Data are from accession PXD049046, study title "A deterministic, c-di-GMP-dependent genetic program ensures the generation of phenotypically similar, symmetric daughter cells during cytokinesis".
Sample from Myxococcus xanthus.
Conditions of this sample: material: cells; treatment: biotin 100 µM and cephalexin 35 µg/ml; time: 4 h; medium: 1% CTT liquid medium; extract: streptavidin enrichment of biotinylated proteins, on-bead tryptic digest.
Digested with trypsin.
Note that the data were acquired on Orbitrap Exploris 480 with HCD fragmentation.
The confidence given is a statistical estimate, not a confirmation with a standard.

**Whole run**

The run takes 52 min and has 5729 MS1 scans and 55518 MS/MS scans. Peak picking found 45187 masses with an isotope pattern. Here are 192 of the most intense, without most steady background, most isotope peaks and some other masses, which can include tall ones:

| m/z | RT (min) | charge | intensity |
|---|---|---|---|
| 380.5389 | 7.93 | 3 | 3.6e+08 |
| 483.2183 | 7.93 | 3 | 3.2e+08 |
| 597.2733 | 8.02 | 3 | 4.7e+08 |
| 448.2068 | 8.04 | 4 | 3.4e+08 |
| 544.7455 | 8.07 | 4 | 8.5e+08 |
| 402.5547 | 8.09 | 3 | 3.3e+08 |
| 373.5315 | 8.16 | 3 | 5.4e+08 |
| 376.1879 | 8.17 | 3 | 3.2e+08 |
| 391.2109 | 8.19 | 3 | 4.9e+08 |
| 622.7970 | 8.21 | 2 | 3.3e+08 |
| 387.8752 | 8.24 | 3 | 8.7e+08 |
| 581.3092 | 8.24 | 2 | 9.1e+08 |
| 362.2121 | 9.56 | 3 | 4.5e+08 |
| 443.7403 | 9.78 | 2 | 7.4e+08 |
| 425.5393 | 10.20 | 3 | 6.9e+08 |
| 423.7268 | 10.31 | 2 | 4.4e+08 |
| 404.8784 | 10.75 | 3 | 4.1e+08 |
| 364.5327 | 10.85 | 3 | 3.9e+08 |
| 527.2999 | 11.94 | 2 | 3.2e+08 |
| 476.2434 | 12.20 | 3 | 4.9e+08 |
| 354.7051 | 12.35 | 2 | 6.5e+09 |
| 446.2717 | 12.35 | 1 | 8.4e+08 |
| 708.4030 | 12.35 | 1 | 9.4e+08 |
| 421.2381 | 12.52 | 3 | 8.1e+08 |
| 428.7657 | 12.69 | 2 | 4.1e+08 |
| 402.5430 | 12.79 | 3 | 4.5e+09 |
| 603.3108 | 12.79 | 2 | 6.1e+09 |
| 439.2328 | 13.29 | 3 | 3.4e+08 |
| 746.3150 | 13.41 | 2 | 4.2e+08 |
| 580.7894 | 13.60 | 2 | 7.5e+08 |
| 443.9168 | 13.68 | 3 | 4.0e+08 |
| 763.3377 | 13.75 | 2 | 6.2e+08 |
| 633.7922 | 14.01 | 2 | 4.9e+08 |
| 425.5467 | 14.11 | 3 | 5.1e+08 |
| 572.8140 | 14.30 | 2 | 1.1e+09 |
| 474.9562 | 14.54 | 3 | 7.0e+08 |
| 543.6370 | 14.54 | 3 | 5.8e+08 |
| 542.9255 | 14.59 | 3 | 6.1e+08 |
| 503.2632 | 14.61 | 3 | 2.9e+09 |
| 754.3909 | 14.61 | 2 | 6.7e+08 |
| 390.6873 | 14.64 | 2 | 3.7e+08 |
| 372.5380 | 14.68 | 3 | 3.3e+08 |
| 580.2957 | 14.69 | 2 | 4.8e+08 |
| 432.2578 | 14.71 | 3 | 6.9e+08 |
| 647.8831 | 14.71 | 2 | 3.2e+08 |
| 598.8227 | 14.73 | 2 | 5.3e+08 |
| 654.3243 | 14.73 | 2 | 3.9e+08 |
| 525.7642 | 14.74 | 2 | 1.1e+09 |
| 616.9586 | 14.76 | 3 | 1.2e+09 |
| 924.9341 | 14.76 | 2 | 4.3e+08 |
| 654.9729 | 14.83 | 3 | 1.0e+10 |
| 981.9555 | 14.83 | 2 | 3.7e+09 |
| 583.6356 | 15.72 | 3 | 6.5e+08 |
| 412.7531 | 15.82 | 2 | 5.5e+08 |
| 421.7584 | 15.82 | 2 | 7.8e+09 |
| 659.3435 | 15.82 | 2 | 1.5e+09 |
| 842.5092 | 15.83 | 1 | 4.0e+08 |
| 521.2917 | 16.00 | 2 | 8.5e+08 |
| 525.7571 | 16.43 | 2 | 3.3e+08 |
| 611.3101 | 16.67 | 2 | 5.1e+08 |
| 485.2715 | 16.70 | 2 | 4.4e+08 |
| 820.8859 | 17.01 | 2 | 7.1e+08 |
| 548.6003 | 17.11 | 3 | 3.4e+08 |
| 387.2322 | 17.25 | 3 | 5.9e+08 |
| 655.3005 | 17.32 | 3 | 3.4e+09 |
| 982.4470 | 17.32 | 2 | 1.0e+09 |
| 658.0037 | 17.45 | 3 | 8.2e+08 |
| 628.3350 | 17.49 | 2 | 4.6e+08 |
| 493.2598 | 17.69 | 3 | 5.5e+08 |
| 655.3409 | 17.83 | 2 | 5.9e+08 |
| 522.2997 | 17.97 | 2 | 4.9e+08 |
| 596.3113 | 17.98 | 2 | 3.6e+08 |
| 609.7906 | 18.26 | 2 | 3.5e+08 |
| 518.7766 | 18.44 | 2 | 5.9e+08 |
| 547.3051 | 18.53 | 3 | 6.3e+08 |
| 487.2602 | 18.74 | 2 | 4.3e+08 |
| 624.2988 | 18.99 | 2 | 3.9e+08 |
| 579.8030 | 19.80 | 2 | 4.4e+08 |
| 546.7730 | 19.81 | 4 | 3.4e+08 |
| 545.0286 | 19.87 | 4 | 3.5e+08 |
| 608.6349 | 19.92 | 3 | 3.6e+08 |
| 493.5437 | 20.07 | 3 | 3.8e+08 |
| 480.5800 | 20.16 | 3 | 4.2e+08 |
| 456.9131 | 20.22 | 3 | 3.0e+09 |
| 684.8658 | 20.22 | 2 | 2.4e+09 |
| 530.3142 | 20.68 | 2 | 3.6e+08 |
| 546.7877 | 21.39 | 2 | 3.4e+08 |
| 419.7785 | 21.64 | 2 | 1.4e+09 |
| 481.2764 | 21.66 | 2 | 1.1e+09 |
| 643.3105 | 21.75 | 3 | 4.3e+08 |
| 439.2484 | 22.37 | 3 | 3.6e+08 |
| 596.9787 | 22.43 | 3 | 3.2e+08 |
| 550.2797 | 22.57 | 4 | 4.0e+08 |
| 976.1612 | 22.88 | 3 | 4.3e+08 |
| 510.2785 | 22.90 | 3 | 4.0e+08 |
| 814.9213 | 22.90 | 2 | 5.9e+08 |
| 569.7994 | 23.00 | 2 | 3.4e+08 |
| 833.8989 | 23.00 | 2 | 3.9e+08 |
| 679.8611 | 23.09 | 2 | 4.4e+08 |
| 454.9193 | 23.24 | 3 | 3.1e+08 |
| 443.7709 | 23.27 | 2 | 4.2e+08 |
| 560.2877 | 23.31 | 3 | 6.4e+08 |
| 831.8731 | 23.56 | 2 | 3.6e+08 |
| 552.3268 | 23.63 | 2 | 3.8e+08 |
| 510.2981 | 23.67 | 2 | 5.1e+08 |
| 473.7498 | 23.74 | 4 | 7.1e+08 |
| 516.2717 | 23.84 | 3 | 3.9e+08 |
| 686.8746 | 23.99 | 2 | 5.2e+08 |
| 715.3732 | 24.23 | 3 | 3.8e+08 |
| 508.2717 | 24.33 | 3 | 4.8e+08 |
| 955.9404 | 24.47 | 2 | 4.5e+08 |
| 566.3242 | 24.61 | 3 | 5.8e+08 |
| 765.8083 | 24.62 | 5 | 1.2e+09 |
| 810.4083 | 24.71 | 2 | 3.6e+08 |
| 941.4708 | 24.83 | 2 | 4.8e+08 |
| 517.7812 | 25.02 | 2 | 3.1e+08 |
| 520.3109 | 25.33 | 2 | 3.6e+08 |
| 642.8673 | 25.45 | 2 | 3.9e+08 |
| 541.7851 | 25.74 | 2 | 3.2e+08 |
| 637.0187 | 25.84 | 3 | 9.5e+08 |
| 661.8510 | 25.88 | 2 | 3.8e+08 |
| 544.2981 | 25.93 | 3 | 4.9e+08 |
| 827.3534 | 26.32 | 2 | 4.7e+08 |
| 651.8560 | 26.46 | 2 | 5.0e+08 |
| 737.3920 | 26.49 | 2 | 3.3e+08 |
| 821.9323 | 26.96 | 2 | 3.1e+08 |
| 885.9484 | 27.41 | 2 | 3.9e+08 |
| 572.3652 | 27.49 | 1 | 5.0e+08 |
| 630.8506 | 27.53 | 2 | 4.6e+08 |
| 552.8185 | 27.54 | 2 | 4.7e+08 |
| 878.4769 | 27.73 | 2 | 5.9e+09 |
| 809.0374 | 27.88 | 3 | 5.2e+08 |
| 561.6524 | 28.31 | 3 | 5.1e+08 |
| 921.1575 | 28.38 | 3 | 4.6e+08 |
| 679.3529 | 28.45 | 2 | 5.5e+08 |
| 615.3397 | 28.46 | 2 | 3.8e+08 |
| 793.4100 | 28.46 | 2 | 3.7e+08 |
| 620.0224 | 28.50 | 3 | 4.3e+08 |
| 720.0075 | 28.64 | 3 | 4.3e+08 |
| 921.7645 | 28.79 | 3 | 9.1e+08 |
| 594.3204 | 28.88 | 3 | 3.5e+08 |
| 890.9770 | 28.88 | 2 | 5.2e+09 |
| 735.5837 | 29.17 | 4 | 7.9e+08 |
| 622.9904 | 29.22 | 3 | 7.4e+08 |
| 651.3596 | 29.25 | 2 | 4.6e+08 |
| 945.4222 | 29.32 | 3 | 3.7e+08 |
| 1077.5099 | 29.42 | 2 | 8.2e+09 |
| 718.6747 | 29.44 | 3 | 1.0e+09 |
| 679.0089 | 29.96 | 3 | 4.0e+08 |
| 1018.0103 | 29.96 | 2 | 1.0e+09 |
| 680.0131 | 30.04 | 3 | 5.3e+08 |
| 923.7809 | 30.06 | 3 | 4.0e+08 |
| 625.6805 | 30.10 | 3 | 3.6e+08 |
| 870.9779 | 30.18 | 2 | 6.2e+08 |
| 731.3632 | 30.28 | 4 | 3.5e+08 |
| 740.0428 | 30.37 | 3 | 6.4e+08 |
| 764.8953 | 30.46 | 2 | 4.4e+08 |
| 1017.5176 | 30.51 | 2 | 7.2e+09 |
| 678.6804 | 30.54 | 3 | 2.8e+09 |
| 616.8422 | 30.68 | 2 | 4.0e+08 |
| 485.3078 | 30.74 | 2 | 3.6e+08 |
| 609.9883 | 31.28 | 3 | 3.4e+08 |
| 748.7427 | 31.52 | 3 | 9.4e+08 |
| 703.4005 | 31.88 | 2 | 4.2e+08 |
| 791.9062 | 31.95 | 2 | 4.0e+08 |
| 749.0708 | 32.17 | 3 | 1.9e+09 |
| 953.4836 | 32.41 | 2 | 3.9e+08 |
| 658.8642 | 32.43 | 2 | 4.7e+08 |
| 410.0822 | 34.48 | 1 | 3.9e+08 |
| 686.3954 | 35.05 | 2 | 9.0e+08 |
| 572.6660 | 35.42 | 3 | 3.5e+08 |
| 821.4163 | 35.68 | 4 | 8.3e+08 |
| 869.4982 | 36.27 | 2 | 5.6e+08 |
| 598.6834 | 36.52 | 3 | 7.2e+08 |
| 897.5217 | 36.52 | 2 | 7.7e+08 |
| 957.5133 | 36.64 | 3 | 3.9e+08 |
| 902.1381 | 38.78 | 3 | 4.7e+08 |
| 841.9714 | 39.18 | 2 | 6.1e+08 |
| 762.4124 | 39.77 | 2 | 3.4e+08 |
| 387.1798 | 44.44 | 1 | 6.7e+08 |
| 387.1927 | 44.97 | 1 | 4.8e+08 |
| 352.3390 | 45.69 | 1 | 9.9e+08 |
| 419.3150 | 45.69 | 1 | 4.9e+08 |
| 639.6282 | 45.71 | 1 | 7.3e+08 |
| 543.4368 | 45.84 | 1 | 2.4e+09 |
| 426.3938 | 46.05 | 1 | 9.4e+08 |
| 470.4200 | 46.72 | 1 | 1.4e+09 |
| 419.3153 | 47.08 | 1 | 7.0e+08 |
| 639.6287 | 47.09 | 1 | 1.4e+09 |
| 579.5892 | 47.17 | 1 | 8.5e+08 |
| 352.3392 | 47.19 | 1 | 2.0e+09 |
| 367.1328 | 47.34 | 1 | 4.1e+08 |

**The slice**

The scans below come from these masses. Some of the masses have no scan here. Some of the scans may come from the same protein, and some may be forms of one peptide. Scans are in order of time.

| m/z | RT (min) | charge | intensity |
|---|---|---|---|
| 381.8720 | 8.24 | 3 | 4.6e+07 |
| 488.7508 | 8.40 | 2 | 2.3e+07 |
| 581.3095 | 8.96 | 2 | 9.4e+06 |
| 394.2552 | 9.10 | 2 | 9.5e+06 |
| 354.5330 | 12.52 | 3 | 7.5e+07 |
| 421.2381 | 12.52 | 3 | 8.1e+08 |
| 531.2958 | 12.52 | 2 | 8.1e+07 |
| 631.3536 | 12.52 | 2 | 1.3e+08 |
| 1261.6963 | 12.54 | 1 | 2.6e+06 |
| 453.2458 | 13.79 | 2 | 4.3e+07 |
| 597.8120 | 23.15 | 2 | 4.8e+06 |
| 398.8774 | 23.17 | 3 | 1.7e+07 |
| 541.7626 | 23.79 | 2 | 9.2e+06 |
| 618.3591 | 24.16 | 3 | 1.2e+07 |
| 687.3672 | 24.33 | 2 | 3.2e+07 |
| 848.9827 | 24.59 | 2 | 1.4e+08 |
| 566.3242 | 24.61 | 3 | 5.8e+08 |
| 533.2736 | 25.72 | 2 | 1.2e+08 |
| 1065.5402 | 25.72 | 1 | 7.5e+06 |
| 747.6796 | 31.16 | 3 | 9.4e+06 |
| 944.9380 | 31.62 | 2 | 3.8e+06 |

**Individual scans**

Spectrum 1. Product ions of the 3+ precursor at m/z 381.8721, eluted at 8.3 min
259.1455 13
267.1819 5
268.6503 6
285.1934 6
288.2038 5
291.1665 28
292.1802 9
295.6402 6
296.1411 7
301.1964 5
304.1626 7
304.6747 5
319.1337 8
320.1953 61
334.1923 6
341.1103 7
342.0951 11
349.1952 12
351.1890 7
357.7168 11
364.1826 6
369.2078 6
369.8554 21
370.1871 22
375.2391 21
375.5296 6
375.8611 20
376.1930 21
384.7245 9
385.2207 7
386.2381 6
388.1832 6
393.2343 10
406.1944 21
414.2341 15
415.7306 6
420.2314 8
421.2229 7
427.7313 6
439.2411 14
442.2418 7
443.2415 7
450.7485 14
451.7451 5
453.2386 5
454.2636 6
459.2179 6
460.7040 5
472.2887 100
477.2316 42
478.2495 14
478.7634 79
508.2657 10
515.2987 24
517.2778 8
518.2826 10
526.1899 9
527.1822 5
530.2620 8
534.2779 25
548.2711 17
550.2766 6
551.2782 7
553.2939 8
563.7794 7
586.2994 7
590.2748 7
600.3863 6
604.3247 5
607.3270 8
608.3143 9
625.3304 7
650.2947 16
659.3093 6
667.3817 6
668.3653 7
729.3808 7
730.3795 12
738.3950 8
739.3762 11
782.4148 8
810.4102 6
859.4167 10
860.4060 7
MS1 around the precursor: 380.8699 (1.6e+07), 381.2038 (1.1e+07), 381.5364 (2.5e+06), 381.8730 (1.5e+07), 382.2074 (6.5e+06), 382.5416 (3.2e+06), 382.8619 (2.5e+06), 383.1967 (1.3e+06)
Assigned peaks: [(477.2316, "y5"), (291.1665, "y3"), (406.1944, "y4"), (376.1930, "p-NH3+++"), (548.2711, "y6"), (414.2341, "b4"), (730.3795, "y8"), (859.4167, "y9"), (530.2620, "y6-H2O"), (334.1923, "b7++"), (285.1934, "b3"), (386.2381, "a4"), (388.1832, "y4-H2O"), (459.2179, "y5-H2O"), (667.3817, "b7"), (267.1819, "b3-H2O")]
Best match: GKVEVT(-h2o)AADGSK
Chance of being right: 0.85
From: Dihydrolipoyl dehydrogenase (lpdA, Q1D4M9)

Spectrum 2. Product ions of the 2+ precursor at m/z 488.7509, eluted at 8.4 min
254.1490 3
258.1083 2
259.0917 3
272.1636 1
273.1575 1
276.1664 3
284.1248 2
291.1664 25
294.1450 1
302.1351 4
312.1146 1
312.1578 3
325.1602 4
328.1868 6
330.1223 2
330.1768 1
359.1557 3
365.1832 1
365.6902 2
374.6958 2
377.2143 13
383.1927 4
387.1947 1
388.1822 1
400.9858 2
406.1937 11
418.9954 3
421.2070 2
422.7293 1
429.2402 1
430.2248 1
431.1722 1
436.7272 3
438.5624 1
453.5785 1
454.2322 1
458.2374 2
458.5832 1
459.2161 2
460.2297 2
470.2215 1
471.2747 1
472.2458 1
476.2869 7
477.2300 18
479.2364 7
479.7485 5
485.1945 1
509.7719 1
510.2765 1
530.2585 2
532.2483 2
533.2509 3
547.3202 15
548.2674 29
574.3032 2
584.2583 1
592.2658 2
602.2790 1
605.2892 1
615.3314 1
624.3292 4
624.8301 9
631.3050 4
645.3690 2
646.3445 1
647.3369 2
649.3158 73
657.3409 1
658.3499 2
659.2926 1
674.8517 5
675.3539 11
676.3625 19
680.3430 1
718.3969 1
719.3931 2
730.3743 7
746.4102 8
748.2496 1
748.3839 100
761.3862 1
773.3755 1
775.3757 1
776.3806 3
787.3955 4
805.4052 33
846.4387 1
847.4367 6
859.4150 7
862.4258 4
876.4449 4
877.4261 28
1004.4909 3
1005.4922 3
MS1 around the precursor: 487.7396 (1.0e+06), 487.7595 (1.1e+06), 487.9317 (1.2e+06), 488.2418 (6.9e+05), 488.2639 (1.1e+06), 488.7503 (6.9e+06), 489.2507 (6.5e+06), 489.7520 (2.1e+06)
Against scan 1, the neutral mass is about 167.11 Da lighter. Recurring here: that scan's y3, y4, y5 and y6.
Assigned peaks: [(748.3839, "y8"), (649.3158, "y7"), (548.2674, "y6"), (877.4261, "y9"), (291.1664, "y3"), (477.2300, "y5"), (406.1937, "y4"), (859.4150, "y9-H2O"), (730.3743, "y8-H2O"), (328.1868, "b3"), (479.7485, "p-H2O++"), (631.3050, "y7-H2O"), (325.1602, "y7++"), (359.1557, "internal TAAD"), (365.6902, "y8-H2O++"), (374.6958, "y8++"), (530.2585, "y6-H2O"), (459.2161, "y5-H2O"), (258.1083, "internal AAD"), (388.1822, "y4-H2O"), (273.1575, "y3-H2O")]
Best match: VEVTAADGSK
Chance of being right: 0.99
From: Dihydrolipoyl dehydrogenase (lpdA, Q1D4M9)
Likely co-fragmented peptide: TAEEAVTTR (2+, m/z 489.25): y2 276.1664, b3 302.1351, y3 377.2143, y5 547.3202, y6 676.3625, y7 805.4052, y8 876.4449

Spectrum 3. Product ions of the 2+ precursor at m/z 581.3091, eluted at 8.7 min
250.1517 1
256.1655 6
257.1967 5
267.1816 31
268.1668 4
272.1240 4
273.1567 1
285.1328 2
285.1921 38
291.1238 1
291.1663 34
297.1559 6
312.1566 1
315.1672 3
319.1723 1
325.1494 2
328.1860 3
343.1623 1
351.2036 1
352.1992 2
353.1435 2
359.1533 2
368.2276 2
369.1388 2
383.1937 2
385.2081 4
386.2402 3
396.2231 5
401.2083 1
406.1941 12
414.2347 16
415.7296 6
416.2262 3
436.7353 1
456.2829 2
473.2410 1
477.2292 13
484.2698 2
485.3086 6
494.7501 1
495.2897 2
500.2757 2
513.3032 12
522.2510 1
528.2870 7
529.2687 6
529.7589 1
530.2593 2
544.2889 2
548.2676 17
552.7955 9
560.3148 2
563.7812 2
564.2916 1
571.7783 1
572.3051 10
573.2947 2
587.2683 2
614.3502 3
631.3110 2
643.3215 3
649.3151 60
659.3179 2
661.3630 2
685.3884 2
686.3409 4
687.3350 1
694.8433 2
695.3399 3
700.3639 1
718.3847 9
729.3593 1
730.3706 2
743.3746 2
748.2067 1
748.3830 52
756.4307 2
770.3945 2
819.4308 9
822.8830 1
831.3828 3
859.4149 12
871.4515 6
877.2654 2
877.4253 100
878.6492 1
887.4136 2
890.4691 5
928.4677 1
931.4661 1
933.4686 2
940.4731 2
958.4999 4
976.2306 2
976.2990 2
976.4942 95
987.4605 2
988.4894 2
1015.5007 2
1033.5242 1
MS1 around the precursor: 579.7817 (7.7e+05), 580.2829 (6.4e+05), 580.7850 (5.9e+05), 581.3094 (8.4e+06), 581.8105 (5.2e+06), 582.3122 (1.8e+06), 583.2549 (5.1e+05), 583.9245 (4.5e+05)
Against scan 1, the neutral mass is about 18.01 Da heavier. The peaks in common include that scan's b3, b4, y3, y4, y5 and y6. Shifted by that mass: scan 1's b7 to 685.3884, y8 to 748.3830, y9 to 877.4253.
Assigned peaks: [(877.4253, "y9"), (976.4942, "y10"), (649.3151, "y7"), (748.3830, "y8"), (285.1921, "b3"), (291.1663, "y3"), (267.1816, "b3-H2O"), (548.2676, "y6"), (414.2347, "b4"), (477.2292, "y5"), (513.3032, "b5"), (859.4149, "y9-H2O"), (406.1941, "y4"), (572.3051, "p-H2O++"), (552.7955, "y11++"), (871.4515, "b9"), (485.3086, "a5"), (396.2231, "b4-H2O"), (257.1967, "a3"), (268.1668, "b3-NH3"), (328.1860, "internal VEV"), (386.2402, "a4"), (614.3502, "b6"), (495.2897, "b5-H2O"), (685.3884, "b7"), (544.2889, "y11-NH3++"), (1015.5007, "b11"), (456.2829, "internal KVEV"), (756.4307, "b8"), (730.3706, "y8-H2O"), (359.1533, "internal TAAD"), (530.2593, "y6-H2O"), (928.4677, "b10"), (273.1567, "y3-H2O")]
Best match: GKVEVTAADGSK
Chance of being right: 0.99
From: Dihydrolipoyl dehydrogenase (lpdA, Q1D4M9)

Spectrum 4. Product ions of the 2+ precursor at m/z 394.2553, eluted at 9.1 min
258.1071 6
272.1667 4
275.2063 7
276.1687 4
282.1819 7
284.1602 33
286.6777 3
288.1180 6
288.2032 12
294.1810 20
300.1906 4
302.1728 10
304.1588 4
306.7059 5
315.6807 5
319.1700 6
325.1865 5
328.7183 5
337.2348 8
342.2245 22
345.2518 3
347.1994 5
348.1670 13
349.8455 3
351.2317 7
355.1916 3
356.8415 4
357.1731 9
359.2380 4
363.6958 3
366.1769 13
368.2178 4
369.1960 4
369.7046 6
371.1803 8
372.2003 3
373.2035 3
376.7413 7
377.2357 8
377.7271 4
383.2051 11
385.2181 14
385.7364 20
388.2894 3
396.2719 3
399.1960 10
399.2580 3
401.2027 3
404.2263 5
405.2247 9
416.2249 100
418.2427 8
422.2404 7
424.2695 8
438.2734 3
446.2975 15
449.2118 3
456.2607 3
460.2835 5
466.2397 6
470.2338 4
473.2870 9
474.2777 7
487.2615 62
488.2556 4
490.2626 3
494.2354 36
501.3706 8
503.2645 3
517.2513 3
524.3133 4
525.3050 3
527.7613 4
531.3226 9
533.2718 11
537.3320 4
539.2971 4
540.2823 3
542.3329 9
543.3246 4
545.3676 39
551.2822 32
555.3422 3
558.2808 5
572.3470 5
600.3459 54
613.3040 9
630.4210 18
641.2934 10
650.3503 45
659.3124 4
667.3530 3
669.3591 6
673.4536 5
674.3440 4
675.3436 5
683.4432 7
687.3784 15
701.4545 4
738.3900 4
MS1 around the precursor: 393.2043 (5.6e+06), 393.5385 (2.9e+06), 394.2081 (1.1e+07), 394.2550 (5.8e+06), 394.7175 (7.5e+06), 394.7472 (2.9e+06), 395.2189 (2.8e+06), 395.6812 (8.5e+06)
Assigned peaks: [(545.3676, "y5"), (385.7364, "p-NH3++"), (446.2975, "y4"), (542.3329, "b5"), (337.2348, "y6++"), (328.7183, "y6-NH3++"), (325.1865, "b3-NH3"), (673.4536, "y6"), (524.3133, "b5-H2O"), (525.3050, "b5-NH3"), (345.2518, "y3")]
Best match: NKVTVVK
Chance of being right: 0.90
From: Dihydrolipoyl dehydrogenase (lpdA, Q1D4M9)
Likely co-fragmented peptide: TSLAPGSR (2+, m/z 394.72): b3 302.1728, y4 416.2249, y5 487.2615, y6 600.3459, y7 687.3784

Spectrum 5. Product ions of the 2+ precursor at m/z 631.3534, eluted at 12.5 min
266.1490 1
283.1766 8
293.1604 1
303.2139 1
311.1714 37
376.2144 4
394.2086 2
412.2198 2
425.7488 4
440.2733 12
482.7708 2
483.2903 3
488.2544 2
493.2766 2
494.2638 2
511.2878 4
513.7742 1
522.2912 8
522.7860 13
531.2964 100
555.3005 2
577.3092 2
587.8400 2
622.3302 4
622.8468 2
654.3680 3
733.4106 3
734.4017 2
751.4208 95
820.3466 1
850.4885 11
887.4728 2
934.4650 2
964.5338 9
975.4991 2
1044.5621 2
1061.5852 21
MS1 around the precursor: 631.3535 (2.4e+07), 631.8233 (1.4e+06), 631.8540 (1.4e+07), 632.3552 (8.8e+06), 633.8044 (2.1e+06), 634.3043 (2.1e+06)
Assigned peaks: [(531.2964, "y9++"), (751.4208, "y6"), (311.1714, "internal PNV"), (1061.5852, "y9"), (522.7860, "y9-NH3++"), (440.2733, "y3"), (850.4885, "y7"), (964.5338, "y8"), (522.2912, "y9-H2O++"), (425.7488, "y7++"), (376.2144, "y6++"), (511.2878, "b5"), (733.4106, "y6-H2O"), (483.2903, "a5"), (654.3680, "y5"), (493.2766, "b5-H2O"), (734.4017, "y6-NH3"), (412.2198, "b4"), (482.7708, "y8++"), (555.3005, "y4"), (587.8400, "y10++"), (622.8468, "p-NH3++"), (494.2638, "b5-NH3"), (1044.5621, "y9-NH3"), (577.3092, "internal PVDHK"), (394.2086, "b4-H2O"), (303.2139, "y2")]
Best match: SLPNVPVDHKR
Chance of being right: 0.99
From: Dihydrolipoyl dehydrogenase (lpdA, Q1D4M9)

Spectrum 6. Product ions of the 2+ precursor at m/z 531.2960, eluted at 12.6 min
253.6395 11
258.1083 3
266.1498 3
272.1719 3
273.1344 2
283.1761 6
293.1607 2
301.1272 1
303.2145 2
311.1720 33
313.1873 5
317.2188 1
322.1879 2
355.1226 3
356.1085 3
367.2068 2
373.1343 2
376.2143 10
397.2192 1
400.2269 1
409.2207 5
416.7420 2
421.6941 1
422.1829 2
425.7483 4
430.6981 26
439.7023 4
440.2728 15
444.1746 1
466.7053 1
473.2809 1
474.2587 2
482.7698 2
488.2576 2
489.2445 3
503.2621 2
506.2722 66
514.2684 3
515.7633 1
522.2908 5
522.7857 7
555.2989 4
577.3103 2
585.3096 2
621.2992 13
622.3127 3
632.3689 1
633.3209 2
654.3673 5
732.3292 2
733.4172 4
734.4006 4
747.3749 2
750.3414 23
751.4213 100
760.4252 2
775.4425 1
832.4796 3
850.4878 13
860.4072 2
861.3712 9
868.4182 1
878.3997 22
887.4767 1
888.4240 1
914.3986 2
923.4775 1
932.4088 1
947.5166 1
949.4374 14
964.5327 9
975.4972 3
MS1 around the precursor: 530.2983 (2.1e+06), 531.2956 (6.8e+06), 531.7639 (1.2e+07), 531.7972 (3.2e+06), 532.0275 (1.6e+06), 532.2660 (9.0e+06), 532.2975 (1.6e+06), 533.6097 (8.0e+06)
Against scan 5, this peptide measures about 200.11 Da lighter. The two peak together, so the shorter may have broken off the longer in the ion source. Shared peaks include scan 5's y4, y5, y6, y6++, y7, y7++, y8 and y8++. Moved by the same mass: that scan's b5 to 311.1720 (b3 here).
Assigned peaks: [(751.4213, "y6"), (311.1720, "b3"), (440.2728, "y3"), (850.4878, "y7"), (376.2143, "y6++"), (964.5327, "y8"), (522.7857, "p-NH3++"), (283.1761, "a3"), (522.2908, "p-H2O++"), (654.3673, "y5"), (425.7483, "y7++"), (733.4172, "y6-H2O"), (555.2989, "y4"), (734.4006, "y6-NH3"), (832.4796, "y7-H2O"), (577.3103, "internal PVDHK"), (416.7420, "y7-H2O++"), (482.7698, "y8++"), (293.1607, "b3-H2O"), (303.2145, "y2"), (474.2587, "y8-NH3++"), (367.2068, "y6-H2O++"), (887.4767, "b8")]
Best match: PNVPVDHKR
Chance of being right: 0.99
From: Dihydrolipoyl dehydrogenase (lpdA, Q1D4M9)

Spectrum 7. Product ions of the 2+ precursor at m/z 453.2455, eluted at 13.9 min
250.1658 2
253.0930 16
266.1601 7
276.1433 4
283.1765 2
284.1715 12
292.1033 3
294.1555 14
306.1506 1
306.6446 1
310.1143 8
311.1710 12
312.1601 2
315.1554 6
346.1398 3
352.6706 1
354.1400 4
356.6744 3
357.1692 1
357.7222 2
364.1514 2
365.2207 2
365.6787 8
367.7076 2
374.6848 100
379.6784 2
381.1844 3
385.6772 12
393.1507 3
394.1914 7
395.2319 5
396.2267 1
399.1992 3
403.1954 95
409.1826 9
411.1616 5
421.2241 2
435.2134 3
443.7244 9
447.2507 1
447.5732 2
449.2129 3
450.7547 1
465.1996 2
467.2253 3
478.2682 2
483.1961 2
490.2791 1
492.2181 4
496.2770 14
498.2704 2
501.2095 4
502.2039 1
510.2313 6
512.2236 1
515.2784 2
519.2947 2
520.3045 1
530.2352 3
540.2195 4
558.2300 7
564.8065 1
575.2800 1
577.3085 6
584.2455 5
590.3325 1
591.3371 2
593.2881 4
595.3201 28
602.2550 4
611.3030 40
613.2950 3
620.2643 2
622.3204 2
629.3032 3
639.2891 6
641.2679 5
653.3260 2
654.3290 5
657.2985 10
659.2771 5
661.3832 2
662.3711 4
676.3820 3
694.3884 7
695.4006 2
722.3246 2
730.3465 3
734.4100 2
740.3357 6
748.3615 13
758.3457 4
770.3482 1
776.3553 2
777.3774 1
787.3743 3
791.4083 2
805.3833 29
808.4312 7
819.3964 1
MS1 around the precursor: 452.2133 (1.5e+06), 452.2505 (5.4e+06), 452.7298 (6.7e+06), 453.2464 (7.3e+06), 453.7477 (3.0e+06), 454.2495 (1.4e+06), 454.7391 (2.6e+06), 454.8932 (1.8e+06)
Compared with scan 6, the neutral mass is about 156.10 Da lighter. Recurring here: scan 6's b3. Moved by the same mass: that scan's y3 to 284.1715 (y2 here), y4 to 399.1992 (y3 here), y5 to 498.2704 (y4 here), y6 to 595.3201 (y5 here), y7 to 694.3884 (y6 here).
Assigned peaks: [(595.3201, "y5"), (284.1715, "y2"), (311.1710, "b3"), (694.3884, "y6"), (266.1601, "y2-H2O"), (808.4312, "y7"), (577.3085, "y5-H2O"), (399.1992, "y3"), (381.1844, "y3-H2O"), (676.3820, "y6-H2O"), (283.1765, "a3"), (622.3204, "b6"), (791.4083, "y7-NH3"), (498.2704, "y4")]
Best match: PNVPVDHK
Chance of being right: 0.90
From: Dihydrolipoyl dehydrogenase (lpdA, Q1D4M9)

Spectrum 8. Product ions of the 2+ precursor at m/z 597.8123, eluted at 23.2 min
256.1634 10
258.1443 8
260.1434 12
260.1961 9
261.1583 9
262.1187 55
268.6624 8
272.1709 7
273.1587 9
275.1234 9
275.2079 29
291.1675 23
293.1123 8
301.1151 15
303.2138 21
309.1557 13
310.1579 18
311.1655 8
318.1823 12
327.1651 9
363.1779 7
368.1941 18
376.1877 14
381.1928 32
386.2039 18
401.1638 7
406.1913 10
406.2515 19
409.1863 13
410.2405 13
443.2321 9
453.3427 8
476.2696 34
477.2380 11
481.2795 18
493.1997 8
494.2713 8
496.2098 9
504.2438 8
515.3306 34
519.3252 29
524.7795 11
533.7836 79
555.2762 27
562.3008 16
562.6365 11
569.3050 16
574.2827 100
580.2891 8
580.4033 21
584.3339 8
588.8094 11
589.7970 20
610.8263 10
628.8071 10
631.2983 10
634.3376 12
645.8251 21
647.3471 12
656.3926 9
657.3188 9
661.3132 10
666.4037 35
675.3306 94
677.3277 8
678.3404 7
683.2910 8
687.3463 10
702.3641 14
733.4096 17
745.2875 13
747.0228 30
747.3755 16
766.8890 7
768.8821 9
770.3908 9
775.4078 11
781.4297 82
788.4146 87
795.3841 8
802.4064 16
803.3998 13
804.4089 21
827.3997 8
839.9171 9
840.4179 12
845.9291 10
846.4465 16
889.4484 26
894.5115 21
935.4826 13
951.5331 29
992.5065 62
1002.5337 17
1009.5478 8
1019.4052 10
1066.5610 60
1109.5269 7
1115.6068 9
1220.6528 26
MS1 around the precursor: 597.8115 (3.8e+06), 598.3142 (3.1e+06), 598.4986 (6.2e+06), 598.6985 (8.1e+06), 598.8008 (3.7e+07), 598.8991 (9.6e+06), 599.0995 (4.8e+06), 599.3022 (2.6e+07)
Assigned peaks: [(781.4297, "y6"), (533.7836, "y9++"), (1066.5610, "y9"), (666.4037, "y5"), (476.2696, "y8++"), (519.3252, "y4"), (951.5331, "y8"), (275.2079, "y2"), (894.5115, "y7"), (406.2515, "y3"), (569.3050, "y10++"), (301.1151, "b4"), (376.1877, "internal IDF"), (588.8094, "p-H2O++"), (524.7795, "y9-H2O++"), (401.1638, "internal N(deam)GID")]
Best match: GAN(deam)GIDFLMKK
Chance of being right: 0.99
From: Dihydrolipoyl dehydrogenase (lpdA, Q1D4M9)

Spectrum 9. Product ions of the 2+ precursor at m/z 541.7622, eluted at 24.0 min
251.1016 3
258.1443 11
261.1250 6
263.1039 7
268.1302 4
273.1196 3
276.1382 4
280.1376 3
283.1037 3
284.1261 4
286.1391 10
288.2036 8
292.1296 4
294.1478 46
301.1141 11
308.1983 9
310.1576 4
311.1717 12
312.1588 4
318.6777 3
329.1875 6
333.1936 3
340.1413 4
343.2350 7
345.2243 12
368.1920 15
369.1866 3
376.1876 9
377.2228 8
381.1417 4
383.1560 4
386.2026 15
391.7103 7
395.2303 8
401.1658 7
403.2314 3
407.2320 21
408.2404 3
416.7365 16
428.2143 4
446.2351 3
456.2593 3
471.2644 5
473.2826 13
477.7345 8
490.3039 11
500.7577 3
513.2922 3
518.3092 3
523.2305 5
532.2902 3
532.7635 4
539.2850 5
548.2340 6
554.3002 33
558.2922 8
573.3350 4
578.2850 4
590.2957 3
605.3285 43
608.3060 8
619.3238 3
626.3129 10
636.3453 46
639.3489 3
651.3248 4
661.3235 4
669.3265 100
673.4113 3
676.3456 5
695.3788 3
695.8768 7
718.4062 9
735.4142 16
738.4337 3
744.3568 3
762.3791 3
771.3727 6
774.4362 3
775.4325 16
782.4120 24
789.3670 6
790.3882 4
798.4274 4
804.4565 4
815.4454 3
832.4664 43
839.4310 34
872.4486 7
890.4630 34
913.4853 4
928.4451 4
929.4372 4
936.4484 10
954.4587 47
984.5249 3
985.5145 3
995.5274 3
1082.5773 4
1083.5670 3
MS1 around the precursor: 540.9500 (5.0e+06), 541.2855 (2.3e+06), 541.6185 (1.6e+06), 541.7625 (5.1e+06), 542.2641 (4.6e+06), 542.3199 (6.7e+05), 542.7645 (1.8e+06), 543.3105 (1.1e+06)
Against scan 8, this peptide measures about 112.10 Da lighter. The peaks in common include scan 8's b4. Moved by the same mass: scan 8's y3 to 294.1478 (y2 here), y4 to 407.2320 (y3 here), y5 to 554.3002 (y4 here), y6 to 669.3265 (y5 here), y7 to 782.4120 (y6 here).
Assigned peaks: [(669.3265, "y5"), (954.4587, "y8"), (294.1478, "y2"), (605.3285, "y5-CH4SO"), (839.4310, "y7"), (890.4630, "y8-CH4SO"), (554.3002, "y4"), (782.4120, "y6"), (407.2320, "y3"), (775.4325, "y7-CH4SO"), (490.3039, "y4-CH4SO"), (301.1141, "b4"), (286.1391, "internal N(deam)GI"), (936.4484, "y8-H2O"), (376.1876, "internal IDF"), (477.7345, "y8++"), (343.2350, "y3-CH4SO"), (391.7103, "y6++"), (401.1658, "internal N(deam)GID"), (771.3727, "b8-H2O"), (276.1382, "y2-H2O"), (283.1037, "b4-H2O"), (273.1196, "a4")]
Best match: GAN(deam)GIDFLM(ox)K
Chance of being right: 0.99
From: Dihydrolipoyl dehydrogenase (lpdA, Q1D4M9)

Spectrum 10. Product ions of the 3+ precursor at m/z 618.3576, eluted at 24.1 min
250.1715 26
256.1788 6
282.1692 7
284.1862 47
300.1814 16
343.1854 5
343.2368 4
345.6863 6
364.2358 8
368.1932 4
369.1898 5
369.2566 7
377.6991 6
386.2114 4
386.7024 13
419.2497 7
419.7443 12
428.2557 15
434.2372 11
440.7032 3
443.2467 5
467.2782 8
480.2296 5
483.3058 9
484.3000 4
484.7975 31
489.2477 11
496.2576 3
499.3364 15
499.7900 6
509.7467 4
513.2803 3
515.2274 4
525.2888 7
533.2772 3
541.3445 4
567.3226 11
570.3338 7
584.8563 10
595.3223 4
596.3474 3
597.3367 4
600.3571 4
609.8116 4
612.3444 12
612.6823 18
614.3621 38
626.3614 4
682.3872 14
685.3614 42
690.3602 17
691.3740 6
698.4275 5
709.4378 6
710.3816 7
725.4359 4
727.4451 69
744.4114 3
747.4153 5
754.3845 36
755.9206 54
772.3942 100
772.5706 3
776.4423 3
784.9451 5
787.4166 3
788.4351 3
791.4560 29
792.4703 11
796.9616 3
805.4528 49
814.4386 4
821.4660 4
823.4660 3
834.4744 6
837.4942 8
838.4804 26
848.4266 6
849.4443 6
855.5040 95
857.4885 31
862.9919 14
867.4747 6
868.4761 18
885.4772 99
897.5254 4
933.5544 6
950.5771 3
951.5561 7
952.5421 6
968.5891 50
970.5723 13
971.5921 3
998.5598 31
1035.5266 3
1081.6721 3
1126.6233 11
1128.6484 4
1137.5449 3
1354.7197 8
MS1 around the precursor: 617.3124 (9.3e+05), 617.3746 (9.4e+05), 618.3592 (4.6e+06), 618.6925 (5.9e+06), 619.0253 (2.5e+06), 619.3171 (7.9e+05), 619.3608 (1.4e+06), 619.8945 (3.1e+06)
Assigned peaks: [(772.3942, "b7"), (885.4772, "b8"), (855.5040, "y7"), (727.4451, "y6"), (755.9206, "b13++"), (968.5891, "y8"), (805.4528, "b14++"), (685.3614, "b6"), (614.3621, "y5"), (754.3845, "b7-H2O"), (857.4885, "a8"), (484.7975, "y8++"), (998.5598, "b9"), (250.1715, "y4++"), (838.4804, "y7-NH3"), (612.6823, "p-NH3+++"), (428.2557, "y7++"), (499.3364, "y4"), (970.5723, "a9"), (386.7024, "b7++"), (419.7443, "y7-NH3++"), (1126.6233, "b10"), (434.2372, "b8-H2O++"), (584.8563, "y10++"), (483.3058, "b4"), (1354.7197, "b12"), (837.4942, "y7-H2O"), (570.3338, "b5"), (419.2497, "y7-H2O++"), (369.2566, "b3"), (951.5561, "y8-NH3"), (377.6991, "b7-H2O++"), (256.1788, "b2"), (499.7900, "b9++"), (709.4378, "y6-H2O"), (867.4747, "b8-H2O"), (747.4153, "b13-NH3++"), (443.2467, "b8++"), (343.1854, "b6++"), (541.3445, "y9++"), (343.2368, "y3"), (597.3367, "y5-NH3"), (1081.6721, "y9"), (950.5771, "y8-H2O"), (596.3474, "y5-H2O"), (513.2803, "internal QIDR")]
Best match: RVLNSDSILQIDRVPK
Chance of being right: 0.99
From: Dihydrolipoyl dehydrogenase (lpdA, Q1D4M9)

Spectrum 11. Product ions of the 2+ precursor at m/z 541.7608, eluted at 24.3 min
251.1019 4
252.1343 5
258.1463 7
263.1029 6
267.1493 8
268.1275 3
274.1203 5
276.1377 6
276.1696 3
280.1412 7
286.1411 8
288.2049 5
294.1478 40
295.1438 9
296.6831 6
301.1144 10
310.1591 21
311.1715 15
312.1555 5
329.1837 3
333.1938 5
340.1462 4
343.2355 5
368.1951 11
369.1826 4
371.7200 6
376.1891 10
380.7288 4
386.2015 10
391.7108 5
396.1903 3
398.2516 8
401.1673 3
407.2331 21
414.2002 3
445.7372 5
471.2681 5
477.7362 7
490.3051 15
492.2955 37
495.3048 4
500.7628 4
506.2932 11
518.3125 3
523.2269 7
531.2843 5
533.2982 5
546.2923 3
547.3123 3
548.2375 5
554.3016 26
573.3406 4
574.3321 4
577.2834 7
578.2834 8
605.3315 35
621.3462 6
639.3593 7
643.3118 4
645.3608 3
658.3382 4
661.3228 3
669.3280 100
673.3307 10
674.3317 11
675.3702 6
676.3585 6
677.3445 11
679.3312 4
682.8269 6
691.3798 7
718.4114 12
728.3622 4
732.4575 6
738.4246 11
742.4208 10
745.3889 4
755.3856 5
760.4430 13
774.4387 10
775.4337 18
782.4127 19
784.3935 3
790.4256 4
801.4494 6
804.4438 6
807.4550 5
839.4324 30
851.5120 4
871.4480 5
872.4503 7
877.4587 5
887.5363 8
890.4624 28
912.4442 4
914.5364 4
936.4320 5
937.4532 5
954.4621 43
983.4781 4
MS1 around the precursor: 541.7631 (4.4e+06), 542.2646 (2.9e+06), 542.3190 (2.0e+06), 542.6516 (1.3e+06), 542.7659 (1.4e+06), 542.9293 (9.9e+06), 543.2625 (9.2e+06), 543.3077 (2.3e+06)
The same precursor as scan 9 and at about the same time. Recurring here: that scan's y3, y4, y5, y6, y6++, y7, y8 and y8++.
Assigned peaks: [(669.3280, "y5"), (954.4621, "y8"), (294.1478, "y2"), (605.3315, "y5-CH4SO"), (839.4324, "y7"), (890.4624, "y8-CH4SO"), (554.3016, "y4"), (407.2331, "y3"), (782.4127, "y6"), (775.4337, "y7-CH4SO"), (490.3051, "y4-CH4SO"), (718.4114, "y6-CH4SO"), (386.2015, "a5"), (376.1891, "internal IDF"), (301.1144, "b4"), (286.1411, "internal N(deam)GI"), (523.2269, "internal DFLM(ox)"), (477.7362, "y8++"), (276.1377, "y2-H2O"), (391.7108, "y6++"), (445.7372, "y8-CH4SO++"), (343.2355, "y3-CH4SO"), (396.1903, "b5-H2O"), (401.1673, "internal N(deam)GID"), (414.2002, "b5")]
Best match: GAN(deam)GIDFLM(ox)K
Chance of being right: 0.99
From: Dihydrolipoyl dehydrogenase (lpdA, Q1D4M9)

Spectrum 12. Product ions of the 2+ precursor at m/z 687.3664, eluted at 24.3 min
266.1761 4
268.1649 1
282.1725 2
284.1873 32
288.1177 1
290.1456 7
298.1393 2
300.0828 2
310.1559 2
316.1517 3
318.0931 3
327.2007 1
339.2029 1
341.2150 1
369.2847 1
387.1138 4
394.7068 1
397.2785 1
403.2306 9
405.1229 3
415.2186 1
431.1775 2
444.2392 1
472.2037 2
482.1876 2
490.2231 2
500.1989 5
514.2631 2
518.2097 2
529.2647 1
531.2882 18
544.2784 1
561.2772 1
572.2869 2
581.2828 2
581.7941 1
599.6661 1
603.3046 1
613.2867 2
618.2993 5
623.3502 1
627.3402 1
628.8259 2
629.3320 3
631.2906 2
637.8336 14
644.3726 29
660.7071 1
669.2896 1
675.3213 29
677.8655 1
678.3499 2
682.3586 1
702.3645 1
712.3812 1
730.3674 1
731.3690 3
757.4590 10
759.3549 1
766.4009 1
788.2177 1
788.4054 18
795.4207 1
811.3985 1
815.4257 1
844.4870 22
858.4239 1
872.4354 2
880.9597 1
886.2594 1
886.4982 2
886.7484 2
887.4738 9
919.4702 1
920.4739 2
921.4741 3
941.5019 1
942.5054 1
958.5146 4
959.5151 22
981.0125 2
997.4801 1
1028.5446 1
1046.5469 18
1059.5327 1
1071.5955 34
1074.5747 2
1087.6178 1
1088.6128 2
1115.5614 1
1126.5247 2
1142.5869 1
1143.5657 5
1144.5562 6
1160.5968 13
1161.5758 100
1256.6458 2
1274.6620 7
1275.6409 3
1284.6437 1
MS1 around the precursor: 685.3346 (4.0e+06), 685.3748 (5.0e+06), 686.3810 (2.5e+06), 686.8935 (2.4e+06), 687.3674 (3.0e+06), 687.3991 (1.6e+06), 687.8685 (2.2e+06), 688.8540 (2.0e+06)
Assigned peaks: [(1161.5758, "y10"), (644.3726, "y5"), (959.5151, "y8"), (844.4870, "y7"), (531.2882, "y4"), (1046.5469, "y9"), (637.8336, "y11++"), (757.4590, "y6"), (403.2306, "y3"), (290.1456, "y2"), (1274.6620, "y11"), (1144.5562, "y10-NH3"), (1143.5657, "y10-H2O"), (318.0931, "internal N(deam)SD"), (405.1229, "internal N(deam)SDS"), (316.1517, "internal LN(deam)S"), (629.3320, "y11-H2O++ iso1"), (298.1393, "internal LN(deam)S-H2O"), (628.8259, "y11-H2O++"), (572.2869, "y10-H2O++"), (300.0828, "internal N(deam)SD-H2O"), (431.1775, "internal LN(deam)SD"), (514.2631, "y4-NH3"), (1256.6458, "y11-H2O"), (1028.5446, "y9-H2O"), (415.2186, "b4"), (627.3402, "y5-NH3"), (730.3674, "b7"), (942.5054, "y8-H2O iso1"), (941.5019, "y8-H2O"), (702.3645, "a7")]
Best match: VLN(deam)SDSILQIDR
Chance of being right: 0.99
From: Dihydrolipoyl dehydrogenase (lpdA, Q1D4M9)

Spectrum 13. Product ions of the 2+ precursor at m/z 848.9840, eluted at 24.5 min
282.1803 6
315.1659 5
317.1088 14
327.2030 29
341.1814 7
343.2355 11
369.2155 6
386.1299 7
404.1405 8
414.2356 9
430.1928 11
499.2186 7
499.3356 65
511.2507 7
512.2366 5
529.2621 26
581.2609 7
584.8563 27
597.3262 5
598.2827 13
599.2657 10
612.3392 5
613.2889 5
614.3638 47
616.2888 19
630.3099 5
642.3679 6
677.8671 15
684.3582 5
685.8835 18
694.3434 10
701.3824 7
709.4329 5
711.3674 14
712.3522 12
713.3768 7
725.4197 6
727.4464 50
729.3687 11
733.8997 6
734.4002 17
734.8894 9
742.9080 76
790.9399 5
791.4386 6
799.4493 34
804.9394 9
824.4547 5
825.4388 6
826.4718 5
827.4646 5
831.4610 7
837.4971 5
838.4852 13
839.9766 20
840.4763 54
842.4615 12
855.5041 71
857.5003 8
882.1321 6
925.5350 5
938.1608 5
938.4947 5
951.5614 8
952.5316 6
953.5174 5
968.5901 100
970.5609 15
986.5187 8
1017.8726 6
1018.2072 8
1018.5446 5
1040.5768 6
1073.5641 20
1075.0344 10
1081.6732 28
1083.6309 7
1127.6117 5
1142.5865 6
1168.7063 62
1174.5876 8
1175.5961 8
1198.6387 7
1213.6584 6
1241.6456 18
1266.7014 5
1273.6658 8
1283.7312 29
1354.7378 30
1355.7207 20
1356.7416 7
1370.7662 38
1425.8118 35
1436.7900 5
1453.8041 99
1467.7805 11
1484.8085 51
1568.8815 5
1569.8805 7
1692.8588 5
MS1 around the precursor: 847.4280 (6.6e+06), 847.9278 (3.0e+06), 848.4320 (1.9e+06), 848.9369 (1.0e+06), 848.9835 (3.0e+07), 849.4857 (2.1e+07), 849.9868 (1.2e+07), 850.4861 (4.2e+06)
Relative to scan 10, this peptide measures about 156.10 Da lighter. Recurring here: scan 10's y3, y4, y5, y6, y7, y8, y9 and y10++. Moved by the same mass: that scan's b4 to 327.2030 (b3 here), b5 to 414.2356 (b4 here), b6 to 529.2621 (b5 here), b7 to 616.2888 (b6 here), b9 to 842.4615 (b8 here).
Assigned peaks: [(968.5901, "y8"), (1453.8041, "b13"), (742.9080, "y13++"), (855.5041, "y7"), (499.3356, "y4"), (1168.7063, "y10"), (840.4763, "p-NH3++"), (1484.8085, "y13"), (727.4464, "y6"), (614.3638, "y5"), (1370.7662, "y12"), (1425.8118, "a13"), (799.4493, "y14++"), (1354.7378, "b12"), (1283.7312, "y11"), (327.2030, "b3"), (1081.6732, "y9"), (584.8563, "y10++"), (529.2621, "b5"), (839.9766, "p-H2O++"), (616.2888, "b6"), (685.8835, "y12++"), (734.4002, "y13-NH3++"), (677.8671, "b12++"), (317.1088, "internal NSD"), (711.3674, "b7-H2O"), (838.4852, "y7-NH3"), (598.2827, "b6-H2O"), (712.3522, "b7-NH3"), (842.4615, "b8"), (1467.7805, "y13-NH3"), (430.1928, "internal LNSD"), (343.2355, "y3"), (599.2657, "b6-NH3"), (414.2356, "b4"), (404.1405, "internal NSDS"), (951.5614, "y8-NH3"), (1198.6387, "b11"), (511.2507, "b5-H2O"), (825.4388, "b8-NH3"), (733.8997, "y13-H2O++"), (791.4386, "y14-NH3++ iso1"), (642.3679, "y11++"), (837.4971, "y7-H2O"), (824.4547, "b8-H2O"), (512.2366, "b5-NH3"), (1266.7014, "y11-NH3"), (709.4329, "y6-H2O"), (790.9399, "y14-NH3++"), (315.1659, "internal LNS")]
Best match: VLNSDSILQIDRVPK
Chance of being right: 0.99
From: Dihydrolipoyl dehydrogenase (lpdA, Q1D4M9)

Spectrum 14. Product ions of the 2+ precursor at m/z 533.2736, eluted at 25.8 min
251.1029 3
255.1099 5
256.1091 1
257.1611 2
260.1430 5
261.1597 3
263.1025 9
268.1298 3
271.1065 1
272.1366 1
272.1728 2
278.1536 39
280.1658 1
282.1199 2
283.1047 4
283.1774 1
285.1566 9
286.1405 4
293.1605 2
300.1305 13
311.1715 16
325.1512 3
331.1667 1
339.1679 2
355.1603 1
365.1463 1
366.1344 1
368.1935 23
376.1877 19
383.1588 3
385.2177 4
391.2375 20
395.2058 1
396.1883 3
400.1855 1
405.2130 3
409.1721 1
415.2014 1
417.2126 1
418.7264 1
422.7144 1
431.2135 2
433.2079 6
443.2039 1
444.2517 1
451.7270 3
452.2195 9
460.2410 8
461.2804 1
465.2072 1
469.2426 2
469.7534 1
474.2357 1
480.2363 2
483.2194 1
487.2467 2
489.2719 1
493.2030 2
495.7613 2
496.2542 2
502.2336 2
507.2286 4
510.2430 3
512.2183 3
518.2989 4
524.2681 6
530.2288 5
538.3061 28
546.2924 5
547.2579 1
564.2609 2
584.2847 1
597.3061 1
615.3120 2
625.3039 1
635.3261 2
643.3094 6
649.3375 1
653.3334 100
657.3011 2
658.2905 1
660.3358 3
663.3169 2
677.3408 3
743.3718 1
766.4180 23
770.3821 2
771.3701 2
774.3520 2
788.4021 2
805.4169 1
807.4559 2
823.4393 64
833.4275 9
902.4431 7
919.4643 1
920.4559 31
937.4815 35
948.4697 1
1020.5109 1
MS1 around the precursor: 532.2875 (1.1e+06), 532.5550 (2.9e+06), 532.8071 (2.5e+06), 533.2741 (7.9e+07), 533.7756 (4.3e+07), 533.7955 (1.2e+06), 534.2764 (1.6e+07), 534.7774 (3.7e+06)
Assigned peaks: [(653.3334, "y5"), (823.4393, "y7"), (278.1536, "y2"), (937.4815, "y8"), (920.4559, "y8-NH3"), (538.3061, "y4"), (766.4180, "y6"), (391.2375, "y3"), (376.1877, "internal IDF"), (300.1305, "b4"), (263.1025, "internal DF"), (285.1566, "internal NGI"), (460.2410, "y8-H2O++"), (433.2079, "internal GIDF"), (524.2681, "p-H2O++"), (260.1430, "y2-H2O"), (283.1047, "b4-NH3"), (286.1405, "internal GID"), (507.2286, "internal DFLM"), (261.1597, "internal FL"), (396.1883, "b5-NH3"), (496.2542, "y9-NH3++"), (495.7613, "y9-H2O++"), (282.1199, "b4-H2O"), (788.4021, "b8"), (469.2426, "y8++"), (770.3821, "b8-H2O"), (657.3011, "b7-H2O"), (635.3261, "y5-H2O"), (771.3701, "b8-NH3"), (272.1366, "a4"), (400.1855, "internal NGID"), (919.4643, "y8-H2O"), (489.2719, "internal IDFL"), (395.2058, "b5-H2O")]
Best match: GANGIDFLMK
Chance of being right: 0.99
From: Dihydrolipoyl dehydrogenase (lpdA, Q1D4M9)

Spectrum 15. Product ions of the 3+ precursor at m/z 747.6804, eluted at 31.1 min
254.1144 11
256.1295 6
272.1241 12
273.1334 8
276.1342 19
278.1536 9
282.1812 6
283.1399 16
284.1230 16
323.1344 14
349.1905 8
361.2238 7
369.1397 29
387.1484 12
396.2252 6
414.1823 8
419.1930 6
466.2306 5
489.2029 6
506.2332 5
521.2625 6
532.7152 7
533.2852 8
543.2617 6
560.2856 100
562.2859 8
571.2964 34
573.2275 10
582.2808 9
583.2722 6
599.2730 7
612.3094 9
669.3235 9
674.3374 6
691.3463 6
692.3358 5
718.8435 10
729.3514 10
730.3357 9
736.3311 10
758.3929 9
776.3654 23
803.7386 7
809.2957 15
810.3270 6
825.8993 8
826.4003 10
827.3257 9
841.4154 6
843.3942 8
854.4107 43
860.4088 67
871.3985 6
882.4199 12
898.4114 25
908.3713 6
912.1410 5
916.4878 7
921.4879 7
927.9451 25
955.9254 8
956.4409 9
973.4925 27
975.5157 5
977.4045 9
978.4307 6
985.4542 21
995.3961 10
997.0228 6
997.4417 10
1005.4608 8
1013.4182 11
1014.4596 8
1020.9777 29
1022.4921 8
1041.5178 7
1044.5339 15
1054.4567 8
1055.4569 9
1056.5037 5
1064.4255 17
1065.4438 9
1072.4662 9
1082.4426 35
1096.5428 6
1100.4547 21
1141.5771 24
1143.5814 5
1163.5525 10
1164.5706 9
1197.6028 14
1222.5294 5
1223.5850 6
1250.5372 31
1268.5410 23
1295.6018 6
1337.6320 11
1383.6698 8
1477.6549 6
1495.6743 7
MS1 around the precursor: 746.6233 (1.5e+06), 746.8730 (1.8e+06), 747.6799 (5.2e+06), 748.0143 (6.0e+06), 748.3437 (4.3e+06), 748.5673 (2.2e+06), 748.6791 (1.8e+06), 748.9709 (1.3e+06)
Assigned peaks: -
Best match: unidentified

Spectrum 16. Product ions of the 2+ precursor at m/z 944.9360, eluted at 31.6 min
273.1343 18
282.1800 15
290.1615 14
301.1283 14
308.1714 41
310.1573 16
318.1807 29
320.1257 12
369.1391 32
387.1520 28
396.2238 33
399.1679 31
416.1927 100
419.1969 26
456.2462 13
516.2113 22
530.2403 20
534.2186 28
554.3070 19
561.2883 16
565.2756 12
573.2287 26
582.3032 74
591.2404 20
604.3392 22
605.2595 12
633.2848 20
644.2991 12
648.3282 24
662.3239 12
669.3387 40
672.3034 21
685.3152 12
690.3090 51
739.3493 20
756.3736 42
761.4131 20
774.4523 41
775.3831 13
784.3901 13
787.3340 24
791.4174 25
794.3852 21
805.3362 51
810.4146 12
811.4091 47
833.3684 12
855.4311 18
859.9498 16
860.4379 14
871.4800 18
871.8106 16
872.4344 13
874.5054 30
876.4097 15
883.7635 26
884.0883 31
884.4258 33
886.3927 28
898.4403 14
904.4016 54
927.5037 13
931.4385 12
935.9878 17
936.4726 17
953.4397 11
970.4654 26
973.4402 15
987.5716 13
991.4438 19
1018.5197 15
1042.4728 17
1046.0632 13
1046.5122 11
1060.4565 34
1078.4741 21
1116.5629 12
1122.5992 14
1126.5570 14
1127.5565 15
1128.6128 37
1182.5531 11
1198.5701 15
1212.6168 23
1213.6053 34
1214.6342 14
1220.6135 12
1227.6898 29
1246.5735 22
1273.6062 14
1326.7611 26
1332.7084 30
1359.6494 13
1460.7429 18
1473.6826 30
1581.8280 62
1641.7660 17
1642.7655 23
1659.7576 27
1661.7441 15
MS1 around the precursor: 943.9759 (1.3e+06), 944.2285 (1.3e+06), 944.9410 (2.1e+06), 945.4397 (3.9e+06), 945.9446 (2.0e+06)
Assigned peaks: [(416.1927, "y3"), (582.3032, "internal PAINW"), (904.4016, "b9"), (805.3362, "b8"), (690.3090, "b7"), (811.4091, "y7"), (1060.4565, "b11-H2O"), (396.2238, "internal PAIN"), (369.1391, "b4-H2O"), (399.1679, "y3-NH3"), (1473.6826, "b15"), (534.2186, "b5"), (886.3927, "b9-H2O"), (387.1520, "b4"), (1659.7576, "b16"), (573.2287, "b6-H2O"), (787.3340, "b8-H2O"), (1642.7655, "b16-H2O iso1"), (516.2113, "b5-H2O"), (1246.5735, "b13"), (672.3034, "b7-H2O"), (1078.4741, "b11"), (794.3852, "y7-NH3"), (530.2403, "y4"), (591.2404, "b6"), (991.4438, "b10"), (1641.7660, "b16-H2O"), (973.4402, "b10-H2O"), (876.4097, "a9"), (282.1800, "internal PAI"), (898.4403, "y8"), (1359.6494, "b14"), (320.1257, "internal DFG"), (1182.5531, "y11-NH3")]
Best match: EAADFGVDVSSPAINWPN
Chance of being right: 0.99
From: Dihydrolipoyl dehydrogenase (lpdA, Q1D4M9)

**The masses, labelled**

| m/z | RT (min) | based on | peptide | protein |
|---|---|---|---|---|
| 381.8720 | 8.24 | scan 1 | GKVEVT(-h2o)AADGSK | lpdA |
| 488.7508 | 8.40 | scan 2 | VEVTAADGSK | lpdA |
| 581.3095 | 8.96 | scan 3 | GKVEVTAADGSK | lpdA |
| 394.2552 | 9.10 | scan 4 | NKVTVVK | lpdA |
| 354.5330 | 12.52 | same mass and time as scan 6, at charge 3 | PNVPVDHKR | lpdA |
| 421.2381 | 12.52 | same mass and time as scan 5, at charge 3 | SLPNVPVDHKR | lpdA |
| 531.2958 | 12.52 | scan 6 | PNVPVDHKR | lpdA |
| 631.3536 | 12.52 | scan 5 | SLPNVPVDHKR | lpdA |
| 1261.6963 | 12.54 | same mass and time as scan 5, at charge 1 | SLPNVPVDHKR | lpdA |
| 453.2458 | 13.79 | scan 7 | PNVPVDHK | lpdA |
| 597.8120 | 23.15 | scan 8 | GAN(deam)GIDFLMKK | lpdA |
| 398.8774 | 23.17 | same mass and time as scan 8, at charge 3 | GAN(deam)GIDFLMKK | lpdA |
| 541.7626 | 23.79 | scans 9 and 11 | GAN(deam)GIDFLM(ox)K | lpdA |
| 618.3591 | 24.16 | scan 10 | RVLNSDSILQIDRVPK | lpdA |
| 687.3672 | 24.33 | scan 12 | VLN(deam)SDSILQIDR | lpdA |
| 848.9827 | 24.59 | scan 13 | VLNSDSILQIDRVPK | lpdA |
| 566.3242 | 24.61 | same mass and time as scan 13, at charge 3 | VLNSDSILQIDRVPK | lpdA |
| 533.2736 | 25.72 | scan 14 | GANGIDFLMK | lpdA |
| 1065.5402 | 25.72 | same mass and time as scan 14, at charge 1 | GANGIDFLMK | lpdA |
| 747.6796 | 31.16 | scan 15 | unlabelled | - |
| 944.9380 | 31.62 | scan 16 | EAADFGVDVSSPAINWPN | lpdA |

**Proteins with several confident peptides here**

- Scans 1, 2, 3, 4, 5, 6, 7, 8, 9, 10, 11, 12, 13, 14 and 16: 12 peptides of Dihydrolipoyl dehydrogenase (lpdA, Q1D4M9). These scans cover residues 66-83, 95-112, 121-132 and 150-175 of its 465 residues.